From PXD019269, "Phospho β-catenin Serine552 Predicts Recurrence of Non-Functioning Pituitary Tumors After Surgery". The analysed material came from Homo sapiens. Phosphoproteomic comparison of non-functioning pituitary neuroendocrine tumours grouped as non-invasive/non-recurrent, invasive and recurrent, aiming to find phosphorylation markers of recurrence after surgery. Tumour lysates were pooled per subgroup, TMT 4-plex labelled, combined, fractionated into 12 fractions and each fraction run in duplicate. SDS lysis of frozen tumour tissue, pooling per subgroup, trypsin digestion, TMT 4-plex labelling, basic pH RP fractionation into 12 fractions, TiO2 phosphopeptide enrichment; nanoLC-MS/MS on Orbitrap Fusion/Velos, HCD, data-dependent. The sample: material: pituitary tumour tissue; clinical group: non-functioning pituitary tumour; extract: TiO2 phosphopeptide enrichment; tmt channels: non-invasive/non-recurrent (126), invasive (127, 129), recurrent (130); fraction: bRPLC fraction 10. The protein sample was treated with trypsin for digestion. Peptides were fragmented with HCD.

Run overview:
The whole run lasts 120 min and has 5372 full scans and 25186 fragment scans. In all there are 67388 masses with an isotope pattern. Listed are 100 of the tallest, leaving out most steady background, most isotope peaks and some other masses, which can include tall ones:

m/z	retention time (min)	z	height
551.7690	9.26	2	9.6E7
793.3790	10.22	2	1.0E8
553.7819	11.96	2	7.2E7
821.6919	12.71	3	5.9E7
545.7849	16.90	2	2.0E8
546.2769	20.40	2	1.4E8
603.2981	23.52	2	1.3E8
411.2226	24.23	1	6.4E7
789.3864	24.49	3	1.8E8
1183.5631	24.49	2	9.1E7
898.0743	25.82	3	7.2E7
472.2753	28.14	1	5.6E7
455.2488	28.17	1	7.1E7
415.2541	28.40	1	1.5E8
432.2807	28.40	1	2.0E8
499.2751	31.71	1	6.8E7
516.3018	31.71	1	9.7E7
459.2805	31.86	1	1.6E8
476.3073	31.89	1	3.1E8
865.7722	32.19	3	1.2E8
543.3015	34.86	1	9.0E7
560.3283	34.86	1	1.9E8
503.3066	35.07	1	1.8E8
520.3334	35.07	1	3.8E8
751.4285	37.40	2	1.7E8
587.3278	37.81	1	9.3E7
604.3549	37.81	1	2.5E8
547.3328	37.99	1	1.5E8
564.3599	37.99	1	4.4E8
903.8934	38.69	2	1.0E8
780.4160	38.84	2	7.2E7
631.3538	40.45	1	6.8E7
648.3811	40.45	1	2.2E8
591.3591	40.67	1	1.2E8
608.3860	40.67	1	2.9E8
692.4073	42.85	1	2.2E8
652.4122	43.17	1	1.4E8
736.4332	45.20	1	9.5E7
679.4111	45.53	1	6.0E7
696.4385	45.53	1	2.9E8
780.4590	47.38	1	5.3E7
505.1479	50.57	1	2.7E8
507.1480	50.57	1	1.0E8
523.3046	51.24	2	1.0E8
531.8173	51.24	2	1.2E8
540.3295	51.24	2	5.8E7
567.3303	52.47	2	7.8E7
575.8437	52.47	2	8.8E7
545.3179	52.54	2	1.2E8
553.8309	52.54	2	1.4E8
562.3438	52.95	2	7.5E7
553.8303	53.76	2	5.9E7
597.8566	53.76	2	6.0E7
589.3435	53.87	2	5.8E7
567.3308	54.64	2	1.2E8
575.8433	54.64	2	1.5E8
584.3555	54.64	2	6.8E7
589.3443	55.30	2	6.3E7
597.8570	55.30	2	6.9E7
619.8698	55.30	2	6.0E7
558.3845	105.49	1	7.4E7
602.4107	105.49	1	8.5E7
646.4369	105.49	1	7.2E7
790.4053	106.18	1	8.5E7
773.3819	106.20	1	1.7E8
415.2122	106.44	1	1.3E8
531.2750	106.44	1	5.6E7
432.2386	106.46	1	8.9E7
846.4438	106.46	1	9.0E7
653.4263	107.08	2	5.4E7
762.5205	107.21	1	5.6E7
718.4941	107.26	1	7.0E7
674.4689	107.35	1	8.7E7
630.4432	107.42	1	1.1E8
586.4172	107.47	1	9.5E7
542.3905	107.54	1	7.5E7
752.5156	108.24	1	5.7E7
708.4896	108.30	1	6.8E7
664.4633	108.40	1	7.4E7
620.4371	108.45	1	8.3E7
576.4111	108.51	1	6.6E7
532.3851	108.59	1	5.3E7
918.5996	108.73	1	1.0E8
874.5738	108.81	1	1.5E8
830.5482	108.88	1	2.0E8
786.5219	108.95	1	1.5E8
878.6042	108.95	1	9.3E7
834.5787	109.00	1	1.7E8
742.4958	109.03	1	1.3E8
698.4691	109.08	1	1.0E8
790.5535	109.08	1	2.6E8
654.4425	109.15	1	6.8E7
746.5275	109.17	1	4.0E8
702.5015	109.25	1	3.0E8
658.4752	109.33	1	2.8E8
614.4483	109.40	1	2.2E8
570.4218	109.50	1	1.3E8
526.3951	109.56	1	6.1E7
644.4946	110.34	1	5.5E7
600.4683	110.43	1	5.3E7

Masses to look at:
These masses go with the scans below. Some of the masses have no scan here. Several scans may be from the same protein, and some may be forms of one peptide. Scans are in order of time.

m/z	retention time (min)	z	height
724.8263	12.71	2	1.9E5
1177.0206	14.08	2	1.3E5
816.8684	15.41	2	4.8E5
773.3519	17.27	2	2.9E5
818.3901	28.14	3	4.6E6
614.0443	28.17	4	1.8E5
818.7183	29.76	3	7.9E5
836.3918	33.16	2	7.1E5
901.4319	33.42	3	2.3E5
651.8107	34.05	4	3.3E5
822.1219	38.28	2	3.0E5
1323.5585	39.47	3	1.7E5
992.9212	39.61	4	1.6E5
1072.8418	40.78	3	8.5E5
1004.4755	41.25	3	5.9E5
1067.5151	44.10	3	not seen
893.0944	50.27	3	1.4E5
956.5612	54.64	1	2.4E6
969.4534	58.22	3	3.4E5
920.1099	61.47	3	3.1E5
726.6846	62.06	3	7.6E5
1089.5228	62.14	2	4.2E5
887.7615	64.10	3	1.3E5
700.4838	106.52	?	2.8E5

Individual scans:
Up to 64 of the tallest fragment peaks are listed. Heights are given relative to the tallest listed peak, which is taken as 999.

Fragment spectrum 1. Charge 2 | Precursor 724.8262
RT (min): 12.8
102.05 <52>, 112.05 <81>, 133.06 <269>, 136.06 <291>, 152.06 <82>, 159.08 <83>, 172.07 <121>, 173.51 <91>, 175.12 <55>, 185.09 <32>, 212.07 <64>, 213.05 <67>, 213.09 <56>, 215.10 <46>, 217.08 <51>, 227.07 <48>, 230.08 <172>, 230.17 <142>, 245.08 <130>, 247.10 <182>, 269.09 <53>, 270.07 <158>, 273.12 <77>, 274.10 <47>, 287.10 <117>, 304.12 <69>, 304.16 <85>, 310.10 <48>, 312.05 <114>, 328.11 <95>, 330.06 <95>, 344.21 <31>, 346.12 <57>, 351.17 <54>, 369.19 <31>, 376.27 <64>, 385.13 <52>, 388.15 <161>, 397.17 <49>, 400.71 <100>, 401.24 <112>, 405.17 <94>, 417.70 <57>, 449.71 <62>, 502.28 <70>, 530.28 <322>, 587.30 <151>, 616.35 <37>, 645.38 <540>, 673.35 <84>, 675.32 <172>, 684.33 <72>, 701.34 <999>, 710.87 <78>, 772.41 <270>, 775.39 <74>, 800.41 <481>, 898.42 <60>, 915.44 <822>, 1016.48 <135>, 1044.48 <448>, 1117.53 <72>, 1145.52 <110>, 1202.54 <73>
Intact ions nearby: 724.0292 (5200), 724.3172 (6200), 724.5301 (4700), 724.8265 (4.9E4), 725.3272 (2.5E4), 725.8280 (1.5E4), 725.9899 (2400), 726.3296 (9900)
Fragment matches:
y1 +N 133.06
y2 +N 247.10
y3 +G 304.12
y4 +T 405.17
b2 +(+229.16)-GG 344.21
b3 +G 401.24
b4 +E 530.28
b5 +G 587.30
b6 +N 701.34
b7 +V 800.41
b8 +D 915.44
b9 +E 1044.48
b10 +T 1145.52
b11 +G 1202.54
y2-NH3 230.08
y3-NH3 287.10
y4-NH3 388.15
b8-NH3 898.42
a4 502.28
a6 673.35
a7 772.41
a9 1016.48
a10 1117.53
int TG 159.08
int GN 172.07
int VD 215.10
int DE-CO 217.08
int DE-H2O 227.07
int DE 245.08
int TGN 273.12
int DET-H2O 328.11
int DET 346.12
E immonium 102.05
intact tag 230.17
Match: (+229.16)-GGGEGNVDETGNN - 99%
Protein: Transcriptional regulator ATRX (ATRX, P46100)

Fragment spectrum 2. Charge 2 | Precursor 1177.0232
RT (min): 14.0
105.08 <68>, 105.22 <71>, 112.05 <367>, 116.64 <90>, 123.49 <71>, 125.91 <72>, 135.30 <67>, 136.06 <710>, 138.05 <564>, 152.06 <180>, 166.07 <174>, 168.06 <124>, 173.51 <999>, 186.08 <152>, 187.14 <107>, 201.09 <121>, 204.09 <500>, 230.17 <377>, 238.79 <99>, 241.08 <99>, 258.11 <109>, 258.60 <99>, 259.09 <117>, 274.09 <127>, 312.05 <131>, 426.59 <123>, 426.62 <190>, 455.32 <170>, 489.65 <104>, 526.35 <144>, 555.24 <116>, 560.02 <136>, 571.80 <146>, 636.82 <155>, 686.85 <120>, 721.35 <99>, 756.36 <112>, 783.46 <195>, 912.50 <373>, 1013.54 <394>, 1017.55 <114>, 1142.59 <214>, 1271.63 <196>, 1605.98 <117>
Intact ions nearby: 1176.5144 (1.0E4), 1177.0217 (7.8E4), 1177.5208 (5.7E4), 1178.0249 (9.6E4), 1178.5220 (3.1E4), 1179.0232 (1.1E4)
Fragment matches:
b2 +(+229.16)-KP 455.32
b3 +A 526.35
b5 +QE 783.46
b6 +E 912.50
b7 +T 1013.54
b8 +E 1142.59
b9 +E 1271.63
b10 2+ +T 686.85
b11-H2O 2+ 721.35
int PAQEE 555.24
intact tag 230.17
Match: (+229.16)-KPAQEETEETSSQESAEED - 45%; or K(+229.16)PAQEETEETSSQESAEED - 40%
Localization is not certain.
Protein: High mobility group protein HMGI-C (HMGA2, P52926)

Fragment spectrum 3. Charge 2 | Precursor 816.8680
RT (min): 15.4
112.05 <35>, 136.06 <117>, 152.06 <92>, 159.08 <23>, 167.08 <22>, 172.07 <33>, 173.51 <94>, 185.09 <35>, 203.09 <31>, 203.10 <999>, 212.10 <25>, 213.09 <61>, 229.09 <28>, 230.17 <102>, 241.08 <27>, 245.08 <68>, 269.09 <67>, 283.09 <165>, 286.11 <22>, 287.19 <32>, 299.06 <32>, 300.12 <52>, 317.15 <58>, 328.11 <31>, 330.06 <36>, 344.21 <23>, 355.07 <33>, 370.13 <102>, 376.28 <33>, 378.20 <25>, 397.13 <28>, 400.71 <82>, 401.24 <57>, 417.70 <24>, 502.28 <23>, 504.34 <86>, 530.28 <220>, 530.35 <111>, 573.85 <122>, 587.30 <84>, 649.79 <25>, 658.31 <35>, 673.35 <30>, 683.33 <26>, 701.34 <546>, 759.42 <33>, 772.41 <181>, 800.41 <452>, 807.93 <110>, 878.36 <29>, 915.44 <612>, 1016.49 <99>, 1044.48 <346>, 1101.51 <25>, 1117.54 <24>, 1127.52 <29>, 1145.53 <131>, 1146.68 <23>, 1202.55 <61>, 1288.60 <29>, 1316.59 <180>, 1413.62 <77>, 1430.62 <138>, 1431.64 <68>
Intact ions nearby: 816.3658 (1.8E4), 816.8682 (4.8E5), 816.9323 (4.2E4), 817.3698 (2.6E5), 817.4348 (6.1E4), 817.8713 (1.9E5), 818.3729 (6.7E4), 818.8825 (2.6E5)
Compared with scan 1, the neutral mass is about 184.08 Da heavier. Shared peaks include that scan's b4, b5, b6, b7, b8, b9, b10 and b11. Moved by the same mass: scan 1's y1 to 317.15 (y3 here).
Fragment matches:
y2 +PS 203.10
y3 +N 317.15
b1 +(+229.16)-G 287.19
b2 +G 344.21
b3 +G 401.24
b4 +E 530.28
b5 +G 587.30
b6 +N 701.34
b7 +V 800.41
b8 +D 915.44
b9 +E 1044.48
b10 +T 1145.53
b11 +G 1202.55
b12 +N 1316.59
y2-H2O 185.09
y3-NH3 300.12
b6-H2O 683.33
b10-H2O 1127.52
b13-NH3 1413.62
a4 502.28
a6 673.35
a7 772.41
a9 1016.49
a10 1117.54
a12 1288.60
int TG 159.08
int GN 172.07
int NP 212.10
int NN 229.09
int DE 245.08
int GNN 286.11
intact tag 230.17
Match: (+229.16)-GGGEGNVDETGNNPS - 99%
Protein: Transcriptional regulator ATRX (ATRX, P46100)

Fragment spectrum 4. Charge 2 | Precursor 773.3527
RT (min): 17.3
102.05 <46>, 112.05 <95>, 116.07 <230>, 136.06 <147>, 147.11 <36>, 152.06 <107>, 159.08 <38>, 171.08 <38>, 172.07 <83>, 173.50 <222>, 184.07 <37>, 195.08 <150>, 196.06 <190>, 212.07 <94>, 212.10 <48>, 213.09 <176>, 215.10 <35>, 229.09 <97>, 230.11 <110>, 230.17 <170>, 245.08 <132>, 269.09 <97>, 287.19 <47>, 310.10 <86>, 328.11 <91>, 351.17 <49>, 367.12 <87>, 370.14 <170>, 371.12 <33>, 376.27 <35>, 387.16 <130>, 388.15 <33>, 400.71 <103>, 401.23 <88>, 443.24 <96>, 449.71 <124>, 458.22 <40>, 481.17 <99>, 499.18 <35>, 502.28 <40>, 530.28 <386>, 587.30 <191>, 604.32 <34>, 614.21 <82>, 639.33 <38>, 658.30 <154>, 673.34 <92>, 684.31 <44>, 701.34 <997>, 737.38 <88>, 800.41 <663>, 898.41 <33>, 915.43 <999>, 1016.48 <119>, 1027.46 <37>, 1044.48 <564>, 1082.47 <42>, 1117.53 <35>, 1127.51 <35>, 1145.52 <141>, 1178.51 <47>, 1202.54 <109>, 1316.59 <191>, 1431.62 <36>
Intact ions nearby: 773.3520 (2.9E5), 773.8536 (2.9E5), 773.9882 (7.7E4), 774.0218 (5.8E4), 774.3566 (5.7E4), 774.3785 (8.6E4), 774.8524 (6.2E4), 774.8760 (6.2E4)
Relative to scan 3, this peptide measures about 87.03 Da lighter. Shared peaks include that scan's b5, b6, b7, b8, b9, b10, b11 and b12. Shifted by that mass: scan 3's y2 to 116.07 (y1 here), y3 to 230.11 (y2 here).
Fragment matches:
y1 +P 116.07
y2 +N 230.11
b1 +(+229.16)-G 287.19
b3 +GG 401.23
b4 +E 530.28
b5 +G 587.30
b6 +N 701.34
b7 +V 800.41
b8 +D 915.43
b9 +E 1044.48
b10 +T 1145.52
b11 +G 1202.54
b12 +N 1316.59
y2-H2O 212.10
y2-NH3 213.09
b6-NH3 684.31
b8-NH3 898.41
b9-NH3 1027.46
b10-H2O 1127.51
a4 502.28
a6 673.34
a9 1016.48
a10 1117.53
int TG 159.08
int GN 172.07
int VD 215.10
int NN 229.09
int DE 245.08
int TGNN 387.16
E immonium 102.05
intact tag 230.17
Match: (+229.16)-GGGEGNVDETGNNP - 99%
Protein: Transcriptional regulator ATRX (ATRX, P46100)

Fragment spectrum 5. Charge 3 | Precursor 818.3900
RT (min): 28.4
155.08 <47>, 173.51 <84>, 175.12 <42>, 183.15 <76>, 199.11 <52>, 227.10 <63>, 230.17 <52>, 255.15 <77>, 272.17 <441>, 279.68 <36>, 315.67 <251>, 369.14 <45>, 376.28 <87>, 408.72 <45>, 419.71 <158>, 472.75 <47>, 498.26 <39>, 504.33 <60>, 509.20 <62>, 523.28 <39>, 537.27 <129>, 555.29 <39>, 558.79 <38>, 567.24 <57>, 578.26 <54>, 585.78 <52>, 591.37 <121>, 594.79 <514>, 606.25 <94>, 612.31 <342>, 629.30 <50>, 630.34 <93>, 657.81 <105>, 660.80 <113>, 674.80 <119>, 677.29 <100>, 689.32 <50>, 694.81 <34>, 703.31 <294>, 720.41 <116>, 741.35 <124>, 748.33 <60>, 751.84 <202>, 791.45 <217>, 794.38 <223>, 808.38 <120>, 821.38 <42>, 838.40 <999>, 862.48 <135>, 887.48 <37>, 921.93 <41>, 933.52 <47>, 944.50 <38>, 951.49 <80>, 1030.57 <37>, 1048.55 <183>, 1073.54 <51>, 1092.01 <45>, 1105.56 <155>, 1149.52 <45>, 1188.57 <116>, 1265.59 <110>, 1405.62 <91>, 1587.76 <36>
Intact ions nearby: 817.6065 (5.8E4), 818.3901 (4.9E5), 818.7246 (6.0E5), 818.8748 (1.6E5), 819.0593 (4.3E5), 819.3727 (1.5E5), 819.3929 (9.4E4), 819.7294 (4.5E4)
Fragment matches:
y1 +R 175.12
y2 +P 272.17
y4 +PE 498.26
y5 +G 555.29
y6 +G 612.31
y7 +E 741.35
y8 +P 838.40
y8 2+ 419.71
y9 +L 951.49
y10 +P 1048.55
y11 +G 1105.56
y12 +C(+57.02) 1265.59
b3 +(+229.16)-RED 630.34
b3 2+ 315.67
b5 2+ +VS 408.72
b6 +A 887.48
b7 +G 944.50
b7 2+ 472.75
b8 +E 1073.54
b8 2+ 537.27
b9 +D 1188.57
b9 2+ 594.79
b10 2+ +C(+57.02) 674.80
b11 +G 1405.62
b11 2+ 703.31
b12 2+ +P 751.84
b13 2+ +L 808.38
y2-NH3 255.15
y8-NH3 821.38
b9-H2O 2+ 585.78
int GP 155.08
int PE-CO 199.11
int PE 227.10
int PEGGPE 567.24
intact tag 230.17
Match: (+229.16)-REDVSAGEDC(+57.02)GPLPEGGPEPR - 99%
Protein: Pro-opiomelanocortin (POMC, P01189)

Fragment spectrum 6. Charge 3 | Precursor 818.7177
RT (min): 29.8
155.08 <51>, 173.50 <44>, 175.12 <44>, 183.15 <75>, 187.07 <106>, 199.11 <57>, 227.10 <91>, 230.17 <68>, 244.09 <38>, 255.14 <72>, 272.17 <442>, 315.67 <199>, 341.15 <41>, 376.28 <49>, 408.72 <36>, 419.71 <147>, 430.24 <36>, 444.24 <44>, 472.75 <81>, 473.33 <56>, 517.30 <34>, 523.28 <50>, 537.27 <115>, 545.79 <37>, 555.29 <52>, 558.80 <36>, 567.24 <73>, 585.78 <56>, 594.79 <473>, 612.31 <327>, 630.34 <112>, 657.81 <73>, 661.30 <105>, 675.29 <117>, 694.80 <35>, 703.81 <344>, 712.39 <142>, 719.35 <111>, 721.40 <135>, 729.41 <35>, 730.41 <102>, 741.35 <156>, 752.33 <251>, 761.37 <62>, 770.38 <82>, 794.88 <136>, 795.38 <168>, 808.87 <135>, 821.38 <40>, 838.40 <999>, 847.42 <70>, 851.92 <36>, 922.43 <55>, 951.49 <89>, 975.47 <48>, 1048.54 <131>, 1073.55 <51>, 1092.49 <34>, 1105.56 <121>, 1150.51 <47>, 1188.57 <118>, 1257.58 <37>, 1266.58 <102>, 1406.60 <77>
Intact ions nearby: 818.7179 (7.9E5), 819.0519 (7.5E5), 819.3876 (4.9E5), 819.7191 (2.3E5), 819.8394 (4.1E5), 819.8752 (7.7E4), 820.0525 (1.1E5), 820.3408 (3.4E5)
Fragment matches:
y1 +R 175.12
y2 +P 272.17
y5 +GPE 555.29
y6 +G 612.31
y7 +E 741.35
y8 +P 838.40
y8 2+ 419.71
y9 +L 951.49
y10 +P 1048.54
y11 +G 1105.56
b3 +(+229.16)-RED 630.34
b3 2+ 315.67
b4 +V 729.41
b5 2+ +S 408.72
b6 2+ +A 444.24
b7 2+ +G 472.75
b8 +E 1073.55
b8 2+ 537.27
b9 +D 1188.57
b9 2+ 594.79
y2-NH3 255.14
y8-NH3 821.38
b4-NH3 712.39
b9-H2O 2+ 585.78
b11-NH3 2+ 694.80
int GP 155.08
int GE 187.07
int PE-CO 199.11
int PE 227.10
int EGG 244.09
int PEGG 341.15
int PEGGPE 567.24
intact tag 230.17
Match: (+229.16)-REDVSAGEDC(+57.02)GPLPEGGPEPR as its M+1 isotope - 90%
Protein: Pro-opiomelanocortin (POMC, P01189)

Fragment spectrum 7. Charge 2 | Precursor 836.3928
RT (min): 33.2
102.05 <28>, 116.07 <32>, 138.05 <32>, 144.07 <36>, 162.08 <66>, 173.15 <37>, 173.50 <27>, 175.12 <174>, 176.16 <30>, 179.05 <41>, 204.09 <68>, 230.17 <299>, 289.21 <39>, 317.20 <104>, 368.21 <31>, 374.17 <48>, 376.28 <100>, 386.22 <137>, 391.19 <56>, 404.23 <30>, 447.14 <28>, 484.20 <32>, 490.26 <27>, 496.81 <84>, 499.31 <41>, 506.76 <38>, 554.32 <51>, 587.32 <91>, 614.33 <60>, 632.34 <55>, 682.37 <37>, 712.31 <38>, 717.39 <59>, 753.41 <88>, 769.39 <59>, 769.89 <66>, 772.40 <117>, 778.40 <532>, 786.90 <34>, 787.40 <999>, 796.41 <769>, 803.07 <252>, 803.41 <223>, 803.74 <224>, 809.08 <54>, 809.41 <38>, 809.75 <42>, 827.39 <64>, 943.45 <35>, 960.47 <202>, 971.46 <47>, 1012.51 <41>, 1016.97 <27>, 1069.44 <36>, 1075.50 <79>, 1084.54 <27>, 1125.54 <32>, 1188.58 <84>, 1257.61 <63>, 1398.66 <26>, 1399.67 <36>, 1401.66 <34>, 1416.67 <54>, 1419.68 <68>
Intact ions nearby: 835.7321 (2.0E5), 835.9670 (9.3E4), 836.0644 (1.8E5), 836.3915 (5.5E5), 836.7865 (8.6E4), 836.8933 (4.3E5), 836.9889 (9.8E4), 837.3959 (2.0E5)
Fragment matches:
y1 +R 175.12
y3 +SE 391.19
y4 +V 490.26
y6 +NL 717.39
y8 +NE 960.47
y9 +D 1075.50
y10 +I 1188.58
b1 +(+229.16)-S 317.20
b2 +S(+79.97) 484.20
b4 +ID 712.31
b7 +NEN 1069.44
y3-NH3 374.17
y8-NH3 943.45
y11-H3PO4 1257.61
b2-H3PO4 386.22
b3-H3PO4 499.31
b4-H3PO4 614.33
b7-H3PO4 971.46
b8-H3PO4 1084.54
a1 289.21
precursor-H3PO4 2+ 787.40
precursor-H2O 2+ 827.39
E immonium 102.05
intact tag 230.17
Match: (+229.16)-SS(+79.97)IDNENLVSER - 99%
Protein: A-kinase anchor protein 9 (AKAP9, Q99996)

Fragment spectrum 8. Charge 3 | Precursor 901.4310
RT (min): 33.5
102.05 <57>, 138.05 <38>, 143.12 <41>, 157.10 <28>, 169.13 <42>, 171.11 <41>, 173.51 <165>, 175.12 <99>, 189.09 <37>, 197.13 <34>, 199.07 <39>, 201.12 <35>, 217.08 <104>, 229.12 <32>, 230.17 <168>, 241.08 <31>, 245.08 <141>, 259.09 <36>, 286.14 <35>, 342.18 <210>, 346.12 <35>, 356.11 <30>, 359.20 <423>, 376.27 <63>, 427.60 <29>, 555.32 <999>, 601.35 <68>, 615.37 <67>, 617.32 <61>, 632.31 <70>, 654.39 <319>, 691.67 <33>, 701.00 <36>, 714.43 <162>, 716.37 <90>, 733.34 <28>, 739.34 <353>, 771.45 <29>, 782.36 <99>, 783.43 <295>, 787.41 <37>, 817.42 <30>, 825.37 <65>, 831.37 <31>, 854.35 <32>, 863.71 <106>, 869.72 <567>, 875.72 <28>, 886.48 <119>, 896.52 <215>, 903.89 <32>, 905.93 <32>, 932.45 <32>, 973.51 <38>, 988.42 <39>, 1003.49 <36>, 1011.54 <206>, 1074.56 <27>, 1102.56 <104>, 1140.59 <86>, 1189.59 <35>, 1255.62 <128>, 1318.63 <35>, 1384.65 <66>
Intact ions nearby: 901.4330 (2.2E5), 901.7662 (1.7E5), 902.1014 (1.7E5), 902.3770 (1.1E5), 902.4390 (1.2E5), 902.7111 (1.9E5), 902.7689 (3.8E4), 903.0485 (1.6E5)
Fragment matches:
y1 +R 175.12
y3 +PS 359.20
y5 +PV 555.32
y6 +V 654.39
y7 +E 783.43
y8 +L 896.52
y9 +D 1011.54
y10 +E 1140.59
y11 +D 1255.62
y12 +E 1384.65
b2 +VA 171.11
b3 +D 286.14
b5 +AK(+229.16) 714.43
b6 +G 771.45
b7 +D 886.48
b8 +S 973.51
b9 +E 1102.56
b10 +S 1189.59
b11 +E 1318.63
b15 2+ 903.89
y3-NH3 342.18
a2 143.12
a9 1074.56
int VP-CO 169.13
int SE-CO 189.09
int VP 197.13
int SE-H2O 199.07
int DL-CO 201.12
int SE 217.08
int DL 229.12
int EE-H2O 241.08
int ED 245.08
int EE 259.09
int ESE 346.12
int DAK(+229.16)G 601.35
int ADAK(+229.16) 615.37
E immonium 102.05
intact tag 230.17
Match: VADAK(+229.16)GDSESEEDEDLEVPVPSR - 99%
Protein: cAMP-dependent protein kinase type II-alpha regulatory subunit (PRKAR2A, P13861)

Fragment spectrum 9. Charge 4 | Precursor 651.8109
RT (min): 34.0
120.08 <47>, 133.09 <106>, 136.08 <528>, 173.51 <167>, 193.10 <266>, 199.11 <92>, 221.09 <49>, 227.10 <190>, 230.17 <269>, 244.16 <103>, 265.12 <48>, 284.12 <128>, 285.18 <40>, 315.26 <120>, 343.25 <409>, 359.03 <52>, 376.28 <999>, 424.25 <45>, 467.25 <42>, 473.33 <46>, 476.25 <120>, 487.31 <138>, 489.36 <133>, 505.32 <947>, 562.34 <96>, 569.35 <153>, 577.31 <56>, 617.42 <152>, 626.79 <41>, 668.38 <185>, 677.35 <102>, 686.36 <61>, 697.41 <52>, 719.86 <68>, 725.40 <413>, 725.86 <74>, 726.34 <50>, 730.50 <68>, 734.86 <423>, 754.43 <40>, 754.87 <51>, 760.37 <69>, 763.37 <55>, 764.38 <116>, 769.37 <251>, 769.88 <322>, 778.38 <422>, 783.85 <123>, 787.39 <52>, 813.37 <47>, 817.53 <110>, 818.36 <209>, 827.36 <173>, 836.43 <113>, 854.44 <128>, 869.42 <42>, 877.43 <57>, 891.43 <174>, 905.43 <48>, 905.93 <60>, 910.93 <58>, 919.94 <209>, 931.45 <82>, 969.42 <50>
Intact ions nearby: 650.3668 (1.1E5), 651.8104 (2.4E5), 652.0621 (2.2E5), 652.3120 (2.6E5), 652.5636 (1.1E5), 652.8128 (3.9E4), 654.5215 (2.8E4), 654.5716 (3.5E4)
Fragment matches:
y1 +K(+229.16) 376.28
y2 +E 505.32
y3 +Y 668.38
y4 +G 725.40
y5 +E 854.44
y6 2+ +P 476.25
b1 +(+229.16)-L 343.25
b3 +PE 569.35
b4 +Q 697.41
b5 +G 754.43
b11 2+ 726.34
b12 2+ +D 783.85
b13 2+ +S 827.36
y2-H2O 487.31
y2-H2O 2+ 244.16
y5-H2O 836.43
y6-H2O 2+ 467.25
y15-H3PO4 2+ 905.43
b9-H3PO4 2+ 577.31
b11-H3PO4 2+ 677.35
b12-H3PO4 2+ 734.86
b13-H3PO4 2+ 778.38
b13-H2O 2+ 818.36
b15-H3PO4 2+ 891.43
b16-H3PO4 2+ 919.94
a1 315.26
int GY-CO 193.10
int PE-CO 199.11
int GY 221.09
int PE 227.10
int PEG 284.12
Y immonium 136.08
intact tag 230.17
y15-H3PO4 2+ isotope 905.93
Match: (+229.16)-LPEQGS(+79.97)SSRAEDSPEGYEK(+229.16) - 50%; or (+229.16)-LPEQGSS(+79.97)SRAEDSPEGYEK(+229.16) - 30%; or (+229.16)-LPEQGSSS(+79.97)RAEDSPEGYEK(+229.16) - 20%
Localization is not certain.
Protein: Receptor-type tyrosine-protein phosphatase-like N (PTPRN, Q16849)

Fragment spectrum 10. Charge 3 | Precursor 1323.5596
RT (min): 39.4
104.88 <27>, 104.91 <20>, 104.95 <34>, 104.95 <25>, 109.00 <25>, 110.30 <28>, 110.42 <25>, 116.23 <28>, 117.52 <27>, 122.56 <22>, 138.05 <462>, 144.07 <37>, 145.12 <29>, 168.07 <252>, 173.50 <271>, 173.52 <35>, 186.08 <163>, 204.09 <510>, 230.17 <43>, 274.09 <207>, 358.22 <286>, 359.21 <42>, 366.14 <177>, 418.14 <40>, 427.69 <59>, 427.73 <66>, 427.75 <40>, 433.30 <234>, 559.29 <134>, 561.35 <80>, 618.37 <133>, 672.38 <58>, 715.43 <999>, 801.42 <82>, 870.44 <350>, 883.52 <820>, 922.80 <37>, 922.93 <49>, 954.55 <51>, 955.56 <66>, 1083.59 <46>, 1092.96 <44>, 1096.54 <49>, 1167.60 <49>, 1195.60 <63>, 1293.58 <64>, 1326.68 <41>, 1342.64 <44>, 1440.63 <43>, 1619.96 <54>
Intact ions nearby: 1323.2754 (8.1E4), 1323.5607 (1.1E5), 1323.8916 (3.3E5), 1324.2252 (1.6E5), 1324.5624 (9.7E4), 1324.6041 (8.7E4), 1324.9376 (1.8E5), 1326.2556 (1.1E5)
Fragment matches:
y2 +GK(+229.16) 433.30
y4 +GA 561.35
y5 +G 618.37
y6 +P 715.43
y6 2+ 358.22
y8 +PA 883.52
y9 +A 954.55
y10 +E 1083.59
y13 +GGE 1326.68
b1 +(+229.16)-E 359.21
b3 +AE 559.29
b4 +L 672.38
b5 +E 801.42
b9 1293.58
b6-H3PO4 870.44
b8-H3PO4 1096.54
b9-H3PO4 1195.60
b10-H3PO4 1342.64
intact tag 230.17
Match: (+229.16)-EAELES(+79.97)PEVM(+15.99)PEEEDEDDEDGGEEAPAPGGAGK(+229.16) - 99%
Protein: SURP and G-patch domain-containing protein 2 (SUGP2, Q8IX01)

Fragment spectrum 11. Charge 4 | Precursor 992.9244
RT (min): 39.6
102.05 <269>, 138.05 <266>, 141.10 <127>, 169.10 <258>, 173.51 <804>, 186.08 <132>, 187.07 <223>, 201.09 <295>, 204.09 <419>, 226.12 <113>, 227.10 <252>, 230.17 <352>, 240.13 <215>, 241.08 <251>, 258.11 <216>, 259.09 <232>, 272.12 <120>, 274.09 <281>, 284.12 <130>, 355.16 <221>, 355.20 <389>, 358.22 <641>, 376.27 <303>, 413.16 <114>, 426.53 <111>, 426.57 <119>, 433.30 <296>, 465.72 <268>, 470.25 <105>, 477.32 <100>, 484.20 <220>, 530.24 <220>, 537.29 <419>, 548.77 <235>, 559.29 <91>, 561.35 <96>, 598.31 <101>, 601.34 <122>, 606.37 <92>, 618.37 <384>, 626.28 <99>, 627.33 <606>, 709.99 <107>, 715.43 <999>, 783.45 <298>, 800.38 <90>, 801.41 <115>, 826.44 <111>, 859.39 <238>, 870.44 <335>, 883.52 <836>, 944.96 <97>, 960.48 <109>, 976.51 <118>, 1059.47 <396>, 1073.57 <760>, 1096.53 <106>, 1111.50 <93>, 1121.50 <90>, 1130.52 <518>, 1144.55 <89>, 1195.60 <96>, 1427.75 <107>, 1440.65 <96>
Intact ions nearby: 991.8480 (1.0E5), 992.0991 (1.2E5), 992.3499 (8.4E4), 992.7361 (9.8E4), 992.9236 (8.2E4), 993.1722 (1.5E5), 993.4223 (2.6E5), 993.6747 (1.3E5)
The same neutral mass as scan 10, at another charge and at about the same time. Recurring here: that scan's b3, b5, y2, y4, y5, y6, y6 2+ and y8.
Fragment matches:
y1 +K(+229.16) 376.27
y2 +G 433.30
y4 +GA 561.35
y5 +G 618.37
y6 +P 715.43
y6 2+ 358.22
y8 +PA 883.52
b3 +(+229.16)-EAE 559.29
b5 +LE 801.41
y11-NH3 2+ 598.31
b6-H3PO4 870.44
b8-H3PO4 1096.53
b9-H3PO4 1195.60
int APG 226.12
int APA 240.13
E immonium 102.05
intact tag 230.17
Match: (+229.16)-EAELES(+79.97)PEVM(+15.99)PEEEDEDDEDGGEEAPAPGGAGK(+229.16) - 90%
Protein: SURP and G-patch domain-containing protein 2 (SUGP2, Q8IX01)

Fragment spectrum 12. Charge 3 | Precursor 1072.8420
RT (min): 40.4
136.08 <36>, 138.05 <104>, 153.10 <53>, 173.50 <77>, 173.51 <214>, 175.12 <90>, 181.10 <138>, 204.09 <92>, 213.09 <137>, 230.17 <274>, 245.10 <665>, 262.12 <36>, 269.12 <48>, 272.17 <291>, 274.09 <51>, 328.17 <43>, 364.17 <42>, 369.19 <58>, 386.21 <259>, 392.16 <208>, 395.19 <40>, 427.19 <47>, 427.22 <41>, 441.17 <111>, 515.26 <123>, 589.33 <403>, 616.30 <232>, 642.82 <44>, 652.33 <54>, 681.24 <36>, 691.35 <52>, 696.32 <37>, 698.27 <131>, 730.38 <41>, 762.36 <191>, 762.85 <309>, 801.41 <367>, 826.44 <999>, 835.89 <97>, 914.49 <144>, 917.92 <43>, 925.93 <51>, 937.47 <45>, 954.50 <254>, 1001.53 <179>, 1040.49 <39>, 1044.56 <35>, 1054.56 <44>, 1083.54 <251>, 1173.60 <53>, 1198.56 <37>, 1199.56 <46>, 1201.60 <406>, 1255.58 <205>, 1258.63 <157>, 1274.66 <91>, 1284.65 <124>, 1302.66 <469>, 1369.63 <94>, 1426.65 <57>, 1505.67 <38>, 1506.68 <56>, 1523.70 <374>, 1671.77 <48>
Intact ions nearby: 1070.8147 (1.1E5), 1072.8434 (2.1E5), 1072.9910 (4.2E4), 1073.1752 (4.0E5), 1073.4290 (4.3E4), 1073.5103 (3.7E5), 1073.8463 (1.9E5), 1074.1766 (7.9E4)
Fragment matches:
y1 +R 175.12
y2 +P 272.17
y3 +N 386.21
y4 +E 515.26
y5 +T 616.30
y7 +PL 826.44
y8 +Q 954.50
y9 +E 1083.54
y10 +D 1198.56
y11 +G 1255.58
y12 +N 1369.63
y13 +G 1426.65
y14 +P 1523.70
y14 2+ 762.36
y15 2+ +F 835.89
b3 +AC(+57.02)K(+229.16) 589.33
b5 +PD 801.41
b6 +L 914.49
b7 +S 1001.53
b9 +AE 1201.60
b10 +T 1302.66
y3-NH3 369.19
y8-NH3 937.47
y14-NH3 1506.68
y22-H2O 2+ 1199.56
b8-H2O 1054.56
b10-H2O 1284.65
b10-H2O 2+ 642.82
b11-H2O 2+ 691.35
a9 1173.60
a10 1274.66
int PD 213.09
int PM(+15.99) 245.10
int PGN 269.12
int PM(+15.99)F 392.16
int PGNGD 441.17
int PLTENP 652.33
int C(+57.02)K(+229.16)PD 730.38
intact tag 230.17
y14 2+ isotope 762.85
Match: AC(+57.02)K(+229.16)PDLSAETPM(+15.99)FPGNGDEQPLTENPR - 70%; or AC(+57.02)K(+229.16)PDLSAETP(+15.99)MFPGNGDEQPLTENPR - 30%
Localization is not certain.
Protein: Pro-opiomelanocortin (POMC, P01189)

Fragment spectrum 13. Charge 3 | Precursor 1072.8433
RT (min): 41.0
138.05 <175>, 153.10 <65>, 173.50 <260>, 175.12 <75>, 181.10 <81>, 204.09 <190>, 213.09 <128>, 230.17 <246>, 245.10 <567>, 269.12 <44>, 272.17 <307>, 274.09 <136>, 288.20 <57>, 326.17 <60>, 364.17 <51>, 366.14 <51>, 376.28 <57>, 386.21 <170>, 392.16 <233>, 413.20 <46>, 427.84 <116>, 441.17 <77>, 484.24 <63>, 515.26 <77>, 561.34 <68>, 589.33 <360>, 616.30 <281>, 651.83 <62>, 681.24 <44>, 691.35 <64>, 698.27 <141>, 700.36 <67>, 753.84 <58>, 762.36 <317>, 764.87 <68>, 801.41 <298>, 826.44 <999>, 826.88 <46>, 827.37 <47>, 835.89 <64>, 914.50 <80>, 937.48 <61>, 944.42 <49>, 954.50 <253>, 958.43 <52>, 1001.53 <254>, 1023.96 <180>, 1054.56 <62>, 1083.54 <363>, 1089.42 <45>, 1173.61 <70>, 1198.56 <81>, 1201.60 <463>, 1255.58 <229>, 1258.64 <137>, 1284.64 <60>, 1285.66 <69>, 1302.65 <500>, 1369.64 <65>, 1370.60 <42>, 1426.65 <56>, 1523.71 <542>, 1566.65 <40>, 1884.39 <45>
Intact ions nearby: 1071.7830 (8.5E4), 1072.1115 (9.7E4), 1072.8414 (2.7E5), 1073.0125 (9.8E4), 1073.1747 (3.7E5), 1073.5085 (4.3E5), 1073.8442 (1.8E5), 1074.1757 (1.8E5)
Fragment matches:
y1 +R 175.12
y2 +P 272.17
y3 +N 386.21
y4 +E 515.26
y5 +T 616.30
y7 +PL 826.44
y8 +Q 954.50
y9 +E 1083.54
y10 +D 1198.56
y11 +G 1255.58
y12 +N 1369.64
y13 +G 1426.65
y14 +P 1523.71
y14 2+ 762.36
y15 2+ +F 835.89
b3 +AC(+57.02)K(+229.16) 589.33
b5 +PD 801.41
b6 +L 914.50
b7 +S 1001.53
b9 +AE 1201.60
b10 +T 1302.65
b10 2+ 651.83
b11 2+ +P 700.36
y8-NH3 937.48
y14-NH3 2+ 753.84
y15-H2O 2+ 826.88
b8-H2O 1054.56
b10-H2O 1284.64
b11-H2O 2+ 691.35
b12-H2O 2+ 764.87
a3 561.34
a9 1173.61
int PD 213.09
int PM(+15.99) 245.10
int PGN 269.12
int PDL 326.17
int PM(+15.99)F 392.16
int PDLS 413.20
int PGNGD 441.17
int PDLSA 484.24
intact tag 230.17
Match: AC(+57.02)K(+229.16)PDLSAETPM(+15.99)FPGNGDEQPLTENPR - 90%; or AC(+57.02)K(+229.16)PDLSAETP(+15.99)MFPGNGDEQPLTENPR - 5%
Localization is not certain.
Protein: Pro-opiomelanocortin (POMC, P01189)

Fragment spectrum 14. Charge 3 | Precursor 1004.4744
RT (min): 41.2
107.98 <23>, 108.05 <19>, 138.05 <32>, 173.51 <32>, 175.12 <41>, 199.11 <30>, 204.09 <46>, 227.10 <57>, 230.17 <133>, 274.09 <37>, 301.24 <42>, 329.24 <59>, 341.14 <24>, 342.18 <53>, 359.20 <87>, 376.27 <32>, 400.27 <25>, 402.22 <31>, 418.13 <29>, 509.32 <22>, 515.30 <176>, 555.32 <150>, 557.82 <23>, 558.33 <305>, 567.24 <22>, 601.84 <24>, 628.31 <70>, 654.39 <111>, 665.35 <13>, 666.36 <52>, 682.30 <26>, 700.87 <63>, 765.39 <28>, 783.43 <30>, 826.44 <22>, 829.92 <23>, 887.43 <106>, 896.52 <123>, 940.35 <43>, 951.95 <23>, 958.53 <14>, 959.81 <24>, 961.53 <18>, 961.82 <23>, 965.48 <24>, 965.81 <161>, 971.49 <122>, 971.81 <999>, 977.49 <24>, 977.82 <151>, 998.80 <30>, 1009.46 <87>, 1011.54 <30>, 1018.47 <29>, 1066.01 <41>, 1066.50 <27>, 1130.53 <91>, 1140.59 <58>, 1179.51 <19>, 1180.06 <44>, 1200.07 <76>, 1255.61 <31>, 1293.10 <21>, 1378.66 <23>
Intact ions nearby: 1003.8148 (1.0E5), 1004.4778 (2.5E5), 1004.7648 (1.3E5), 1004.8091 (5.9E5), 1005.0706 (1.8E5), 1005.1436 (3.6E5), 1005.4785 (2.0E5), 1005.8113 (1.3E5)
Compared with scan 8, this peptide measures about 309.13 Da heavier. Shared peaks include scan 8's y3, y5, y6, y7, y8, y9, y10 and y11.
Fragment matches:
y1 +R 175.12
y3 +PS 359.20
y5 +PV 555.32
y6 +V 654.39
y7 +E 783.43
y8 +L 896.52
y9 +D 1011.54
y10 +E 1140.59
y11 +D 1255.61
y11 2+ 628.31
b1 +(+229.16)-V 329.24
b2 +A 400.27
b3 +D 515.30
b7 2+ 558.33
b8 2+ +S 601.84
b9 2+ +E 666.36
b17 2+ 1179.51
y3-NH3 342.18
y20-H3PO4 2+ 1200.07
y22-H3PO4 2+ 1293.10
b10-H3PO4 2+ 700.87
b11-H3PO4 2+ 765.39
b12-H3PO4 2+ 829.92
b13-H3PO4 2+ 887.43
b14-H3PO4 2+ 951.95
b15-H3PO4 2+ 1009.46
b16-H3PO4 2+ 1066.01
b17-H3PO4 2+ 1130.53
b18-H3PO4 2+ 1180.06
a1 301.24
precursor-H3PO4 3+ 971.81
precursor-NH3 3+ 998.80
intact tag 230.17
Match: (+229.16)-VADAK(+229.16)GDSES(+79.97)EEDEDLEVPVPSR - 98%
Protein: cAMP-dependent protein kinase type II-alpha regulatory subunit (PRKAR2A, P13861)

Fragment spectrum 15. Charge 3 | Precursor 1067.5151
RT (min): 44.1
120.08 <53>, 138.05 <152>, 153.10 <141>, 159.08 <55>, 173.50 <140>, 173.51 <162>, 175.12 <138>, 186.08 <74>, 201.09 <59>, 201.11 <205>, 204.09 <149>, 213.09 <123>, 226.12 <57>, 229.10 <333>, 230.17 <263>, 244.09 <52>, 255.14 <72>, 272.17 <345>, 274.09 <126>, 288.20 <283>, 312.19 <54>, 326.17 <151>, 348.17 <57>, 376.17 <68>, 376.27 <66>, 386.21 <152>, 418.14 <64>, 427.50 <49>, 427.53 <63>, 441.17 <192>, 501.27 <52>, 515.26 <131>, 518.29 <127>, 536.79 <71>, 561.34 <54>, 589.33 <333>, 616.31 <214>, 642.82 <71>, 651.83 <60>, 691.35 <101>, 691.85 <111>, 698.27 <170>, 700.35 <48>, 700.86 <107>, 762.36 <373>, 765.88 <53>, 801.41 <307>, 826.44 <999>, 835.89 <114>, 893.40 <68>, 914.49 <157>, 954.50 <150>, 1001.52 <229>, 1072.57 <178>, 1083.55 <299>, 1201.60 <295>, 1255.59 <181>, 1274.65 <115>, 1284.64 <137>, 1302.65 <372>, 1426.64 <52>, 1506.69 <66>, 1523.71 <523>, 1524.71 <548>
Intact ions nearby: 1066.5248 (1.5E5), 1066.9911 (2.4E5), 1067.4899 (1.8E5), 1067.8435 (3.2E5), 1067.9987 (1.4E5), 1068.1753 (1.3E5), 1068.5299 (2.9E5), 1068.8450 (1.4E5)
Against scan 13, the neutral mass is about 15.98 Da lighter. The peaks in common include that scan's y7, y8, y9, y11, y13, y14, y14 2+ and y15 2+.
Fragment matches:
y1 +R 175.12
y2 +P 272.17
y3 +N 386.21
y4 +E 515.26
y5 +T 616.31
y7 +PL 826.44
y8 +Q 954.50
y9 +E 1083.55
y11 +GD 1255.59
y13 +GN 1426.64
y14 +P 1523.71
y14 2+ 762.36
y15 2+ +F 835.89
b3 +AC(+57.02)K(+229.16) 589.33
b5 +PD 801.41
b6 +L 914.49
b7 +S 1001.52
b7 2+ 501.27
b8 +A 1072.57
b8 2+ 536.79
b9 +E 1201.60
b10 +T 1302.65
b10 2+ 651.83
b11 2+ +P 700.35
b12 2+ +M 765.88
y2-NH3 255.14
y14-NH3 1506.69
b10-H2O 1284.64
b10-H2O 2+ 642.82
b11-H2O 2+ 691.35
a3 561.34
a10 1274.65
int SA 159.08
int AE 201.09
int PM-CO 201.11
int PD 213.09
int QP 226.12
int PM 229.10
int EN 244.09
int PLT 312.19
int PDL 326.17
int PMF 376.17
int PGNGD 441.17
int C(+57.02)K(+229.16) 518.29
F immonium 120.08
intact tag 230.17
b11-H2O 2+ isotope 691.85
y14 isotope 1524.71
Match: AC(+57.02)K(+229.16)PDLSAETPMFPGNGDEQPLTENPR - 99%
Protein: Pro-opiomelanocortin (POMC, P01189)

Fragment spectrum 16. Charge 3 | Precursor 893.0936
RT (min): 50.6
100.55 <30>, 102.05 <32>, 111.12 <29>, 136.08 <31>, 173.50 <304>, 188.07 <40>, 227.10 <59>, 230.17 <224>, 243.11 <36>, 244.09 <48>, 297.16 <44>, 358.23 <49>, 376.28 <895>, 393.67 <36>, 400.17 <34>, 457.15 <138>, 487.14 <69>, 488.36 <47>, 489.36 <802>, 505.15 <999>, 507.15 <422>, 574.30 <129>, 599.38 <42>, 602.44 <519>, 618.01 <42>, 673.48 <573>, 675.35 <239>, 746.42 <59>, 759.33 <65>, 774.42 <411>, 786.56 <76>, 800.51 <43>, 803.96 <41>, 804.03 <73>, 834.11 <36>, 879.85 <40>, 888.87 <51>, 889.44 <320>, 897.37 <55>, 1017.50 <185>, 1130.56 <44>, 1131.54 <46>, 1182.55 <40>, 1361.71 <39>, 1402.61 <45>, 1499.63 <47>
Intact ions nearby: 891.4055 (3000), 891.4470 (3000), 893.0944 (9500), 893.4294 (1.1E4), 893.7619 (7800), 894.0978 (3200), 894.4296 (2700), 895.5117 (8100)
Fragment matches:
y1 +K(+229.16) 376.28
y2 +L 489.36
y3 +I 602.44
y4 +A 673.48
y5 +L 786.56
b1 +(+229.16)-Q 358.23
b3 +SE 574.30
b4 +T 675.35
b5 +V 774.42
b6 +D 889.44
b7 +Q 1017.50
b8 +N 1131.54
y10-H3PO4 1361.71
a5 746.42
int QN 243.11
int DQ 244.09
E immonium 102.05
intact tag 230.17
Match: (+229.16)-QSETVDQNSDS(+79.97)DEM(+15.99)LAILK(+229.16) - 70%; or (+229.16)-QSETVDQNS(+79.97)DSDEM(+15.99)LAILK(+229.16) - 25%
Localization is not certain.
Protein: Transcriptional regulator ATRX (ATRX, P46100)

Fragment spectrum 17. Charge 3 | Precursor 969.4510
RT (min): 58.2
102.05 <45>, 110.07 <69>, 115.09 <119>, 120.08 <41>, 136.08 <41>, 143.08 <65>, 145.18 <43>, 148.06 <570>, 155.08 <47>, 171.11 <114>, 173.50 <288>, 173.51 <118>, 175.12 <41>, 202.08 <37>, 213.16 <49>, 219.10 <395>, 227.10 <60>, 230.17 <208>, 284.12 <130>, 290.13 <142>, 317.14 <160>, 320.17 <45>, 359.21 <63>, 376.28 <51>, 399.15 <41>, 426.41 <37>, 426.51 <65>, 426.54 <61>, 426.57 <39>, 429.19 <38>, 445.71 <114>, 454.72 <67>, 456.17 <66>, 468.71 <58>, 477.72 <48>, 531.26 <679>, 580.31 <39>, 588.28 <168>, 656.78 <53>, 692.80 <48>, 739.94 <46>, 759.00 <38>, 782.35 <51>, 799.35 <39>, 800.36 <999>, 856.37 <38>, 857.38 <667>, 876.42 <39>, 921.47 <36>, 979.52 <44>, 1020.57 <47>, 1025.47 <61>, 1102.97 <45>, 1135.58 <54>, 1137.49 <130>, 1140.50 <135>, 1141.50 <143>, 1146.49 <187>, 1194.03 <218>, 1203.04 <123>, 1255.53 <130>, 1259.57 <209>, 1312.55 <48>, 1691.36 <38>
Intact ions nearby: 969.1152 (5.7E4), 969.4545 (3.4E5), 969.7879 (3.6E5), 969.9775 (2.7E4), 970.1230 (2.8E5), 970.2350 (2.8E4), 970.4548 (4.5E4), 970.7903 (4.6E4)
Fragment matches:
y1 +E 148.06
y2 +A 219.10
y3 +A 290.13
b1 +(+229.16)-E 359.21
b3 +GD 531.26
b4 +G 588.28
b6 +PD 800.36
b7 +G 857.38
b9 +PA 1025.47
b10 +D 1140.50
b11 +D 1255.53
b12 +G 1312.55
b21 2+ 1102.97
b22 2+ +S 1146.49
b23 2+ +L 1203.04
b24 2+ +L 1259.57
b6-H2O 782.35
b22-H2O 2+ 1137.49
b23-H2O 2+ 1194.03
int AA-CO 115.09
int AA 143.08
int GP 155.08
int VA 171.11
int LV 213.16
int PAD 284.12
int PADD 399.15
int PADDG 456.17
E immonium 102.05
H immonium 110.07
intact tag 230.17
b10 isotope 1141.50
Match: (+229.16)-EGDGPDGPADDGAGAQADLEHSLLVAAE - 99%
Protein: Pro-opiomelanocortin (POMC, P01189)

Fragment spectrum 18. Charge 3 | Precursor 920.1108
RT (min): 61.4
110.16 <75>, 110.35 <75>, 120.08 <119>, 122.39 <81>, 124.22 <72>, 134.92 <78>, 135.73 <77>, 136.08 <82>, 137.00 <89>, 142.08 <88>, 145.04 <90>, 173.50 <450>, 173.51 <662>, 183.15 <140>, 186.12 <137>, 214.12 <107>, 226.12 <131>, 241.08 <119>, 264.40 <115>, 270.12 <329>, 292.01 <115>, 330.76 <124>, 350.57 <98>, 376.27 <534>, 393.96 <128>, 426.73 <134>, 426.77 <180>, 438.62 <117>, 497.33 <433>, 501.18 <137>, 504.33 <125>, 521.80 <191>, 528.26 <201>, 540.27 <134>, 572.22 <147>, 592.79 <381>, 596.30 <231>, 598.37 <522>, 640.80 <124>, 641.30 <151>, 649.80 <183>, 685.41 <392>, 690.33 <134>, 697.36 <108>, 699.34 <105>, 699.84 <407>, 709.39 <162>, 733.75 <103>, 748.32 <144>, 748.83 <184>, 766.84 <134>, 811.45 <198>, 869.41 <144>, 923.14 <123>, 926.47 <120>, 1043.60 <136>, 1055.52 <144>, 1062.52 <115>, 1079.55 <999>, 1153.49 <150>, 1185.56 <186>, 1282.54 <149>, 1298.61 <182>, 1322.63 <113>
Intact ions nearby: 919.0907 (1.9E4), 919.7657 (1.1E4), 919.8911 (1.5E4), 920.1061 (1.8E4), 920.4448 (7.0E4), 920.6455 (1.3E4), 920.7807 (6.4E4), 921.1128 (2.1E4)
Fragment matches:
y2 +HN 270.12
y6 697.36
y8 +GD 869.41
y10 +PL 1079.55
y10 2+ 540.27
b3 +(+229.16)-GPL 497.33
b4 +T 598.37
b5 +S 685.41
b9 1153.49
b10 +E 1282.54
y10-NH3 1062.52
b7-H3PO4 811.45
b8-H3PO4 926.47
b9-H3PO4 1055.52
b11-H3PO4 1298.61
int PLGDNV 596.30
Match: (+229.16)-GPLTSGS(+79.97)DEENVALPLGDNVLTHN - 90%; or (+229.16)-GPLTS(+79.97)GSDEENVALPLGDNVLTHN - 5%
Localization is not certain.
Protein: Cytoplasmic dynein 1 light intermediate chain 2 (DYNC1LI2, O43237)

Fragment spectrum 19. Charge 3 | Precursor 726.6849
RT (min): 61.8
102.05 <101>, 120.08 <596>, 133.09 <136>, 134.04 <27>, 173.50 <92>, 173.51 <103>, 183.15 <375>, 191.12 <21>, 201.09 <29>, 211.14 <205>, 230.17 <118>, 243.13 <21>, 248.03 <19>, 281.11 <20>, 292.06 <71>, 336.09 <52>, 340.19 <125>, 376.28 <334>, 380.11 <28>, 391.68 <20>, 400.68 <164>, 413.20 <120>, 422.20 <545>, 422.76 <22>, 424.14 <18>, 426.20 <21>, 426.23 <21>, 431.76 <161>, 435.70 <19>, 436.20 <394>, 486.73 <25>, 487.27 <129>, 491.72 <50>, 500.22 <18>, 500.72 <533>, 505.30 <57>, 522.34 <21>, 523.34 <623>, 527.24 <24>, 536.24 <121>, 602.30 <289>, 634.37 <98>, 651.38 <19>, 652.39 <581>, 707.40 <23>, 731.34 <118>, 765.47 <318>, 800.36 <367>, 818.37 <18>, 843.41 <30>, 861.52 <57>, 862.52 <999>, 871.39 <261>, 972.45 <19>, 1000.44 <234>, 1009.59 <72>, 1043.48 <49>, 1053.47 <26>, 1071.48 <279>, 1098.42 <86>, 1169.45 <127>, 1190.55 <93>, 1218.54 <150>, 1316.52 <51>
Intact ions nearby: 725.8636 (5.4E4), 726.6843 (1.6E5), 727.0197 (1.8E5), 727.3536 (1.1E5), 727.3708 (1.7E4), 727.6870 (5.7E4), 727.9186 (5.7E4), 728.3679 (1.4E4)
Fragment matches:
y1 +K(+229.16) 376.28
y2 +F 523.34
y3 +E 652.39
y4 +L 765.47
y5 +P 862.52
y5 2+ 431.76
y6 +F 1009.59
y6 2+ 505.30
b3 +(+229.16)-GAE 487.27
b4 +D 602.30
b5 +E 731.34
b8 +S(+79.97)AE 1098.42
b9 +A 1169.45
b10 +F 1316.52
y3-H2O 634.37
y5-H2O 2+ 422.76
b6-H3PO4 800.36
b7-H3PO4 871.39
b8-H3PO4 1000.44
b9-H3PO4 1071.48
b10-H3PO4 1218.54
int PL-CO 183.15
int AE 201.09
int PL 211.14
int LE 243.13
int PLE 340.19
E immonium 102.05
F immonium 120.08
intact tag 230.17
Match: (+229.16)-GAEDES(+79.97)AEAFPLEFK(+229.16) - 99%
Protein: Pro-opiomelanocortin (POMC, P01189)

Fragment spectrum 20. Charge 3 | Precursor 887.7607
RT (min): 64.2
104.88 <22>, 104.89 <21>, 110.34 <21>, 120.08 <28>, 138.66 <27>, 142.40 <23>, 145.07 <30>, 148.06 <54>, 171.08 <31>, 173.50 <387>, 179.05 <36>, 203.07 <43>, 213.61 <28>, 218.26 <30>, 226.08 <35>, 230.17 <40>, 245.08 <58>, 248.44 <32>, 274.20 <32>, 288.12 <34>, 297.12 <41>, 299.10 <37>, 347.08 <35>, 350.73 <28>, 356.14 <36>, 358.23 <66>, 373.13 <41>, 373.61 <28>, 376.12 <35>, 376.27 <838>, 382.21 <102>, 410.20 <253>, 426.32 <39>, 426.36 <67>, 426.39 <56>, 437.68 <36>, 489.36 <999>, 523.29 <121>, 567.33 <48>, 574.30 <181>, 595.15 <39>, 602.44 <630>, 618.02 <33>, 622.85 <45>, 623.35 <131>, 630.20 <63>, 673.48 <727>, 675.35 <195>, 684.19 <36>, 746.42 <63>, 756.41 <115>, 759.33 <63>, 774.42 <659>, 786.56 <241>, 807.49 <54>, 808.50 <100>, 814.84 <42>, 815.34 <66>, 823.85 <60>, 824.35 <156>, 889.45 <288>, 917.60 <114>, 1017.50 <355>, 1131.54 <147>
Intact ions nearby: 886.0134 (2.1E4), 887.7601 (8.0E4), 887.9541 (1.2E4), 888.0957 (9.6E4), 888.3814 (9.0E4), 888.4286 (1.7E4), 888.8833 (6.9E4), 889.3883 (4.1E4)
Fragment matches:
y1 +K(+229.16) 376.27
y2 +L 489.36
y3 +I 602.44
y4 +A 673.48
y5 +L 786.56
y6 +M 917.60
b1 +(+229.16)-Q 358.23
b3 +SE 574.30
b4 +T 675.35
b5 +V 774.42
b6 +D 889.45
b7 +Q 1017.50
b8 +N 1131.54
b5-H2O 756.41
a5 746.42
int SD 203.07
int DE 245.08
int DEM 376.12
intact tag 230.17
Match: (+229.16)-QSETVDQNSDS(+79.97)DEMLAILK(+229.16) - 65%; or (+229.16)-QSETVDQNS(+79.97)DSDEMLAILK(+229.16) - 35%
Localization is not certain.
Protein: Transcriptional regulator ATRX (ATRX, P46100)

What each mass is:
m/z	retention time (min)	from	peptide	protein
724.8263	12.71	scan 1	(+229.16)-GGGEGNVDETGNN	ATRX
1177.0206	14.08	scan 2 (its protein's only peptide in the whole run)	(+229.16)-KPAQEETEETSSQESAEED (site uncertain)	HMGA2 (rests on one peptide)
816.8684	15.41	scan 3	(+229.16)-GGGEGNVDETGNNPS	ATRX
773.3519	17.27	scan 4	(+229.16)-GGGEGNVDETGNNP	ATRX
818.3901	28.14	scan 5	(+229.16)-REDVSAGEDC(+57.02)GPLPEGGPEPR	POMC
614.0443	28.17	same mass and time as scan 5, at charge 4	(+229.16)-REDVSAGEDC(+57.02)GPLPEGGPEPR	POMC
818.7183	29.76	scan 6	(+229.16)-REDVSAGEDC(+57.02)GPLPEGGPEPR as its M+1 isotope	POMC
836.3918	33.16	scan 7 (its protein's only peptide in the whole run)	(+229.16)-SS(+79.97)IDNENLVSER	AKAP9 (rests on one peptide)
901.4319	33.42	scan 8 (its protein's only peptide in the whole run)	VADAK(+229.16)GDSESEEDEDLEVPVPSR	PRKAR2A (rests on one peptide)
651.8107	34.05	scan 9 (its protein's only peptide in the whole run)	(+229.16)-LPEQGS(+79.97)SSRAEDSPEGYEK(+229.16) (site uncertain)	PTPRN (rests on one peptide)
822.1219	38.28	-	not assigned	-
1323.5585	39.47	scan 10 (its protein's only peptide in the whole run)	(+229.16)-EAELES(+79.97)PEVM(+15.99)PEEEDEDDEDGGEEAPAPGGAGK(+229.16)	SUGP2 (rests on one peptide)
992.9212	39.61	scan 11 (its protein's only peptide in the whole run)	(+229.16)-EAELES(+79.97)PEVM(+15.99)PEEEDEDDEDGGEEAPAPGGAGK(+229.16)	SUGP2 (rests on one peptide)
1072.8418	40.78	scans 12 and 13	AC(+57.02)K(+229.16)PDLSAETPM(+15.99)FPGNGDEQPLTENPR (site uncertain)	POMC
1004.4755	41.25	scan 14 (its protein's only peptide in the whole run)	(+229.16)-VADAK(+229.16)GDSES(+79.97)EEDEDLEVPVPSR	PRKAR2A (rests on one peptide)
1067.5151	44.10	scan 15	AC(+57.02)K(+229.16)PDLSAETPMFPGNGDEQPLTENPR	POMC
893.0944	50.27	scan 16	(+229.16)-QSETVDQNSDS(+79.97)DEM(+15.99)LAILK(+229.16) (site uncertain)	ATRX
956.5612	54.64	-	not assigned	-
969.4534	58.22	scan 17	(+229.16)-EGDGPDGPADDGAGAQADLEHSLLVAAE	POMC
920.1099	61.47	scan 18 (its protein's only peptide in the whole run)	(+229.16)-GPLTSGS(+79.97)DEENVALPLGDNVLTHN (site uncertain)	DYNC1LI2 (rests on one peptide)
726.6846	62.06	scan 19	(+229.16)-GAEDES(+79.97)AEAFPLEFK(+229.16)	POMC
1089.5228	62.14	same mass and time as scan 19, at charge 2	(+229.16)-GAEDES(+79.97)AEAFPLEFK(+229.16)	POMC
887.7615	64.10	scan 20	(+229.16)-QSETVDQNSDS(+79.97)DEMLAILK(+229.16) (site uncertain)	ATRX
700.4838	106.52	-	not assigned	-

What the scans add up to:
- Scans 1, 3, 4, 16 and 20: 4 peptides of Transcriptional regulator ATRX (ATRX, P46100). These scans cover residues 721-739 and 1964-1978 of its 2492 residues.
- Scans 5, 6, 12, 13, 15, 17 and 19: 4 peptides of Pro-opiomelanocortin (POMC, P01189). These scans cover residues 49-75, 104-124, 163-177 and 187-214 of its 267 residues.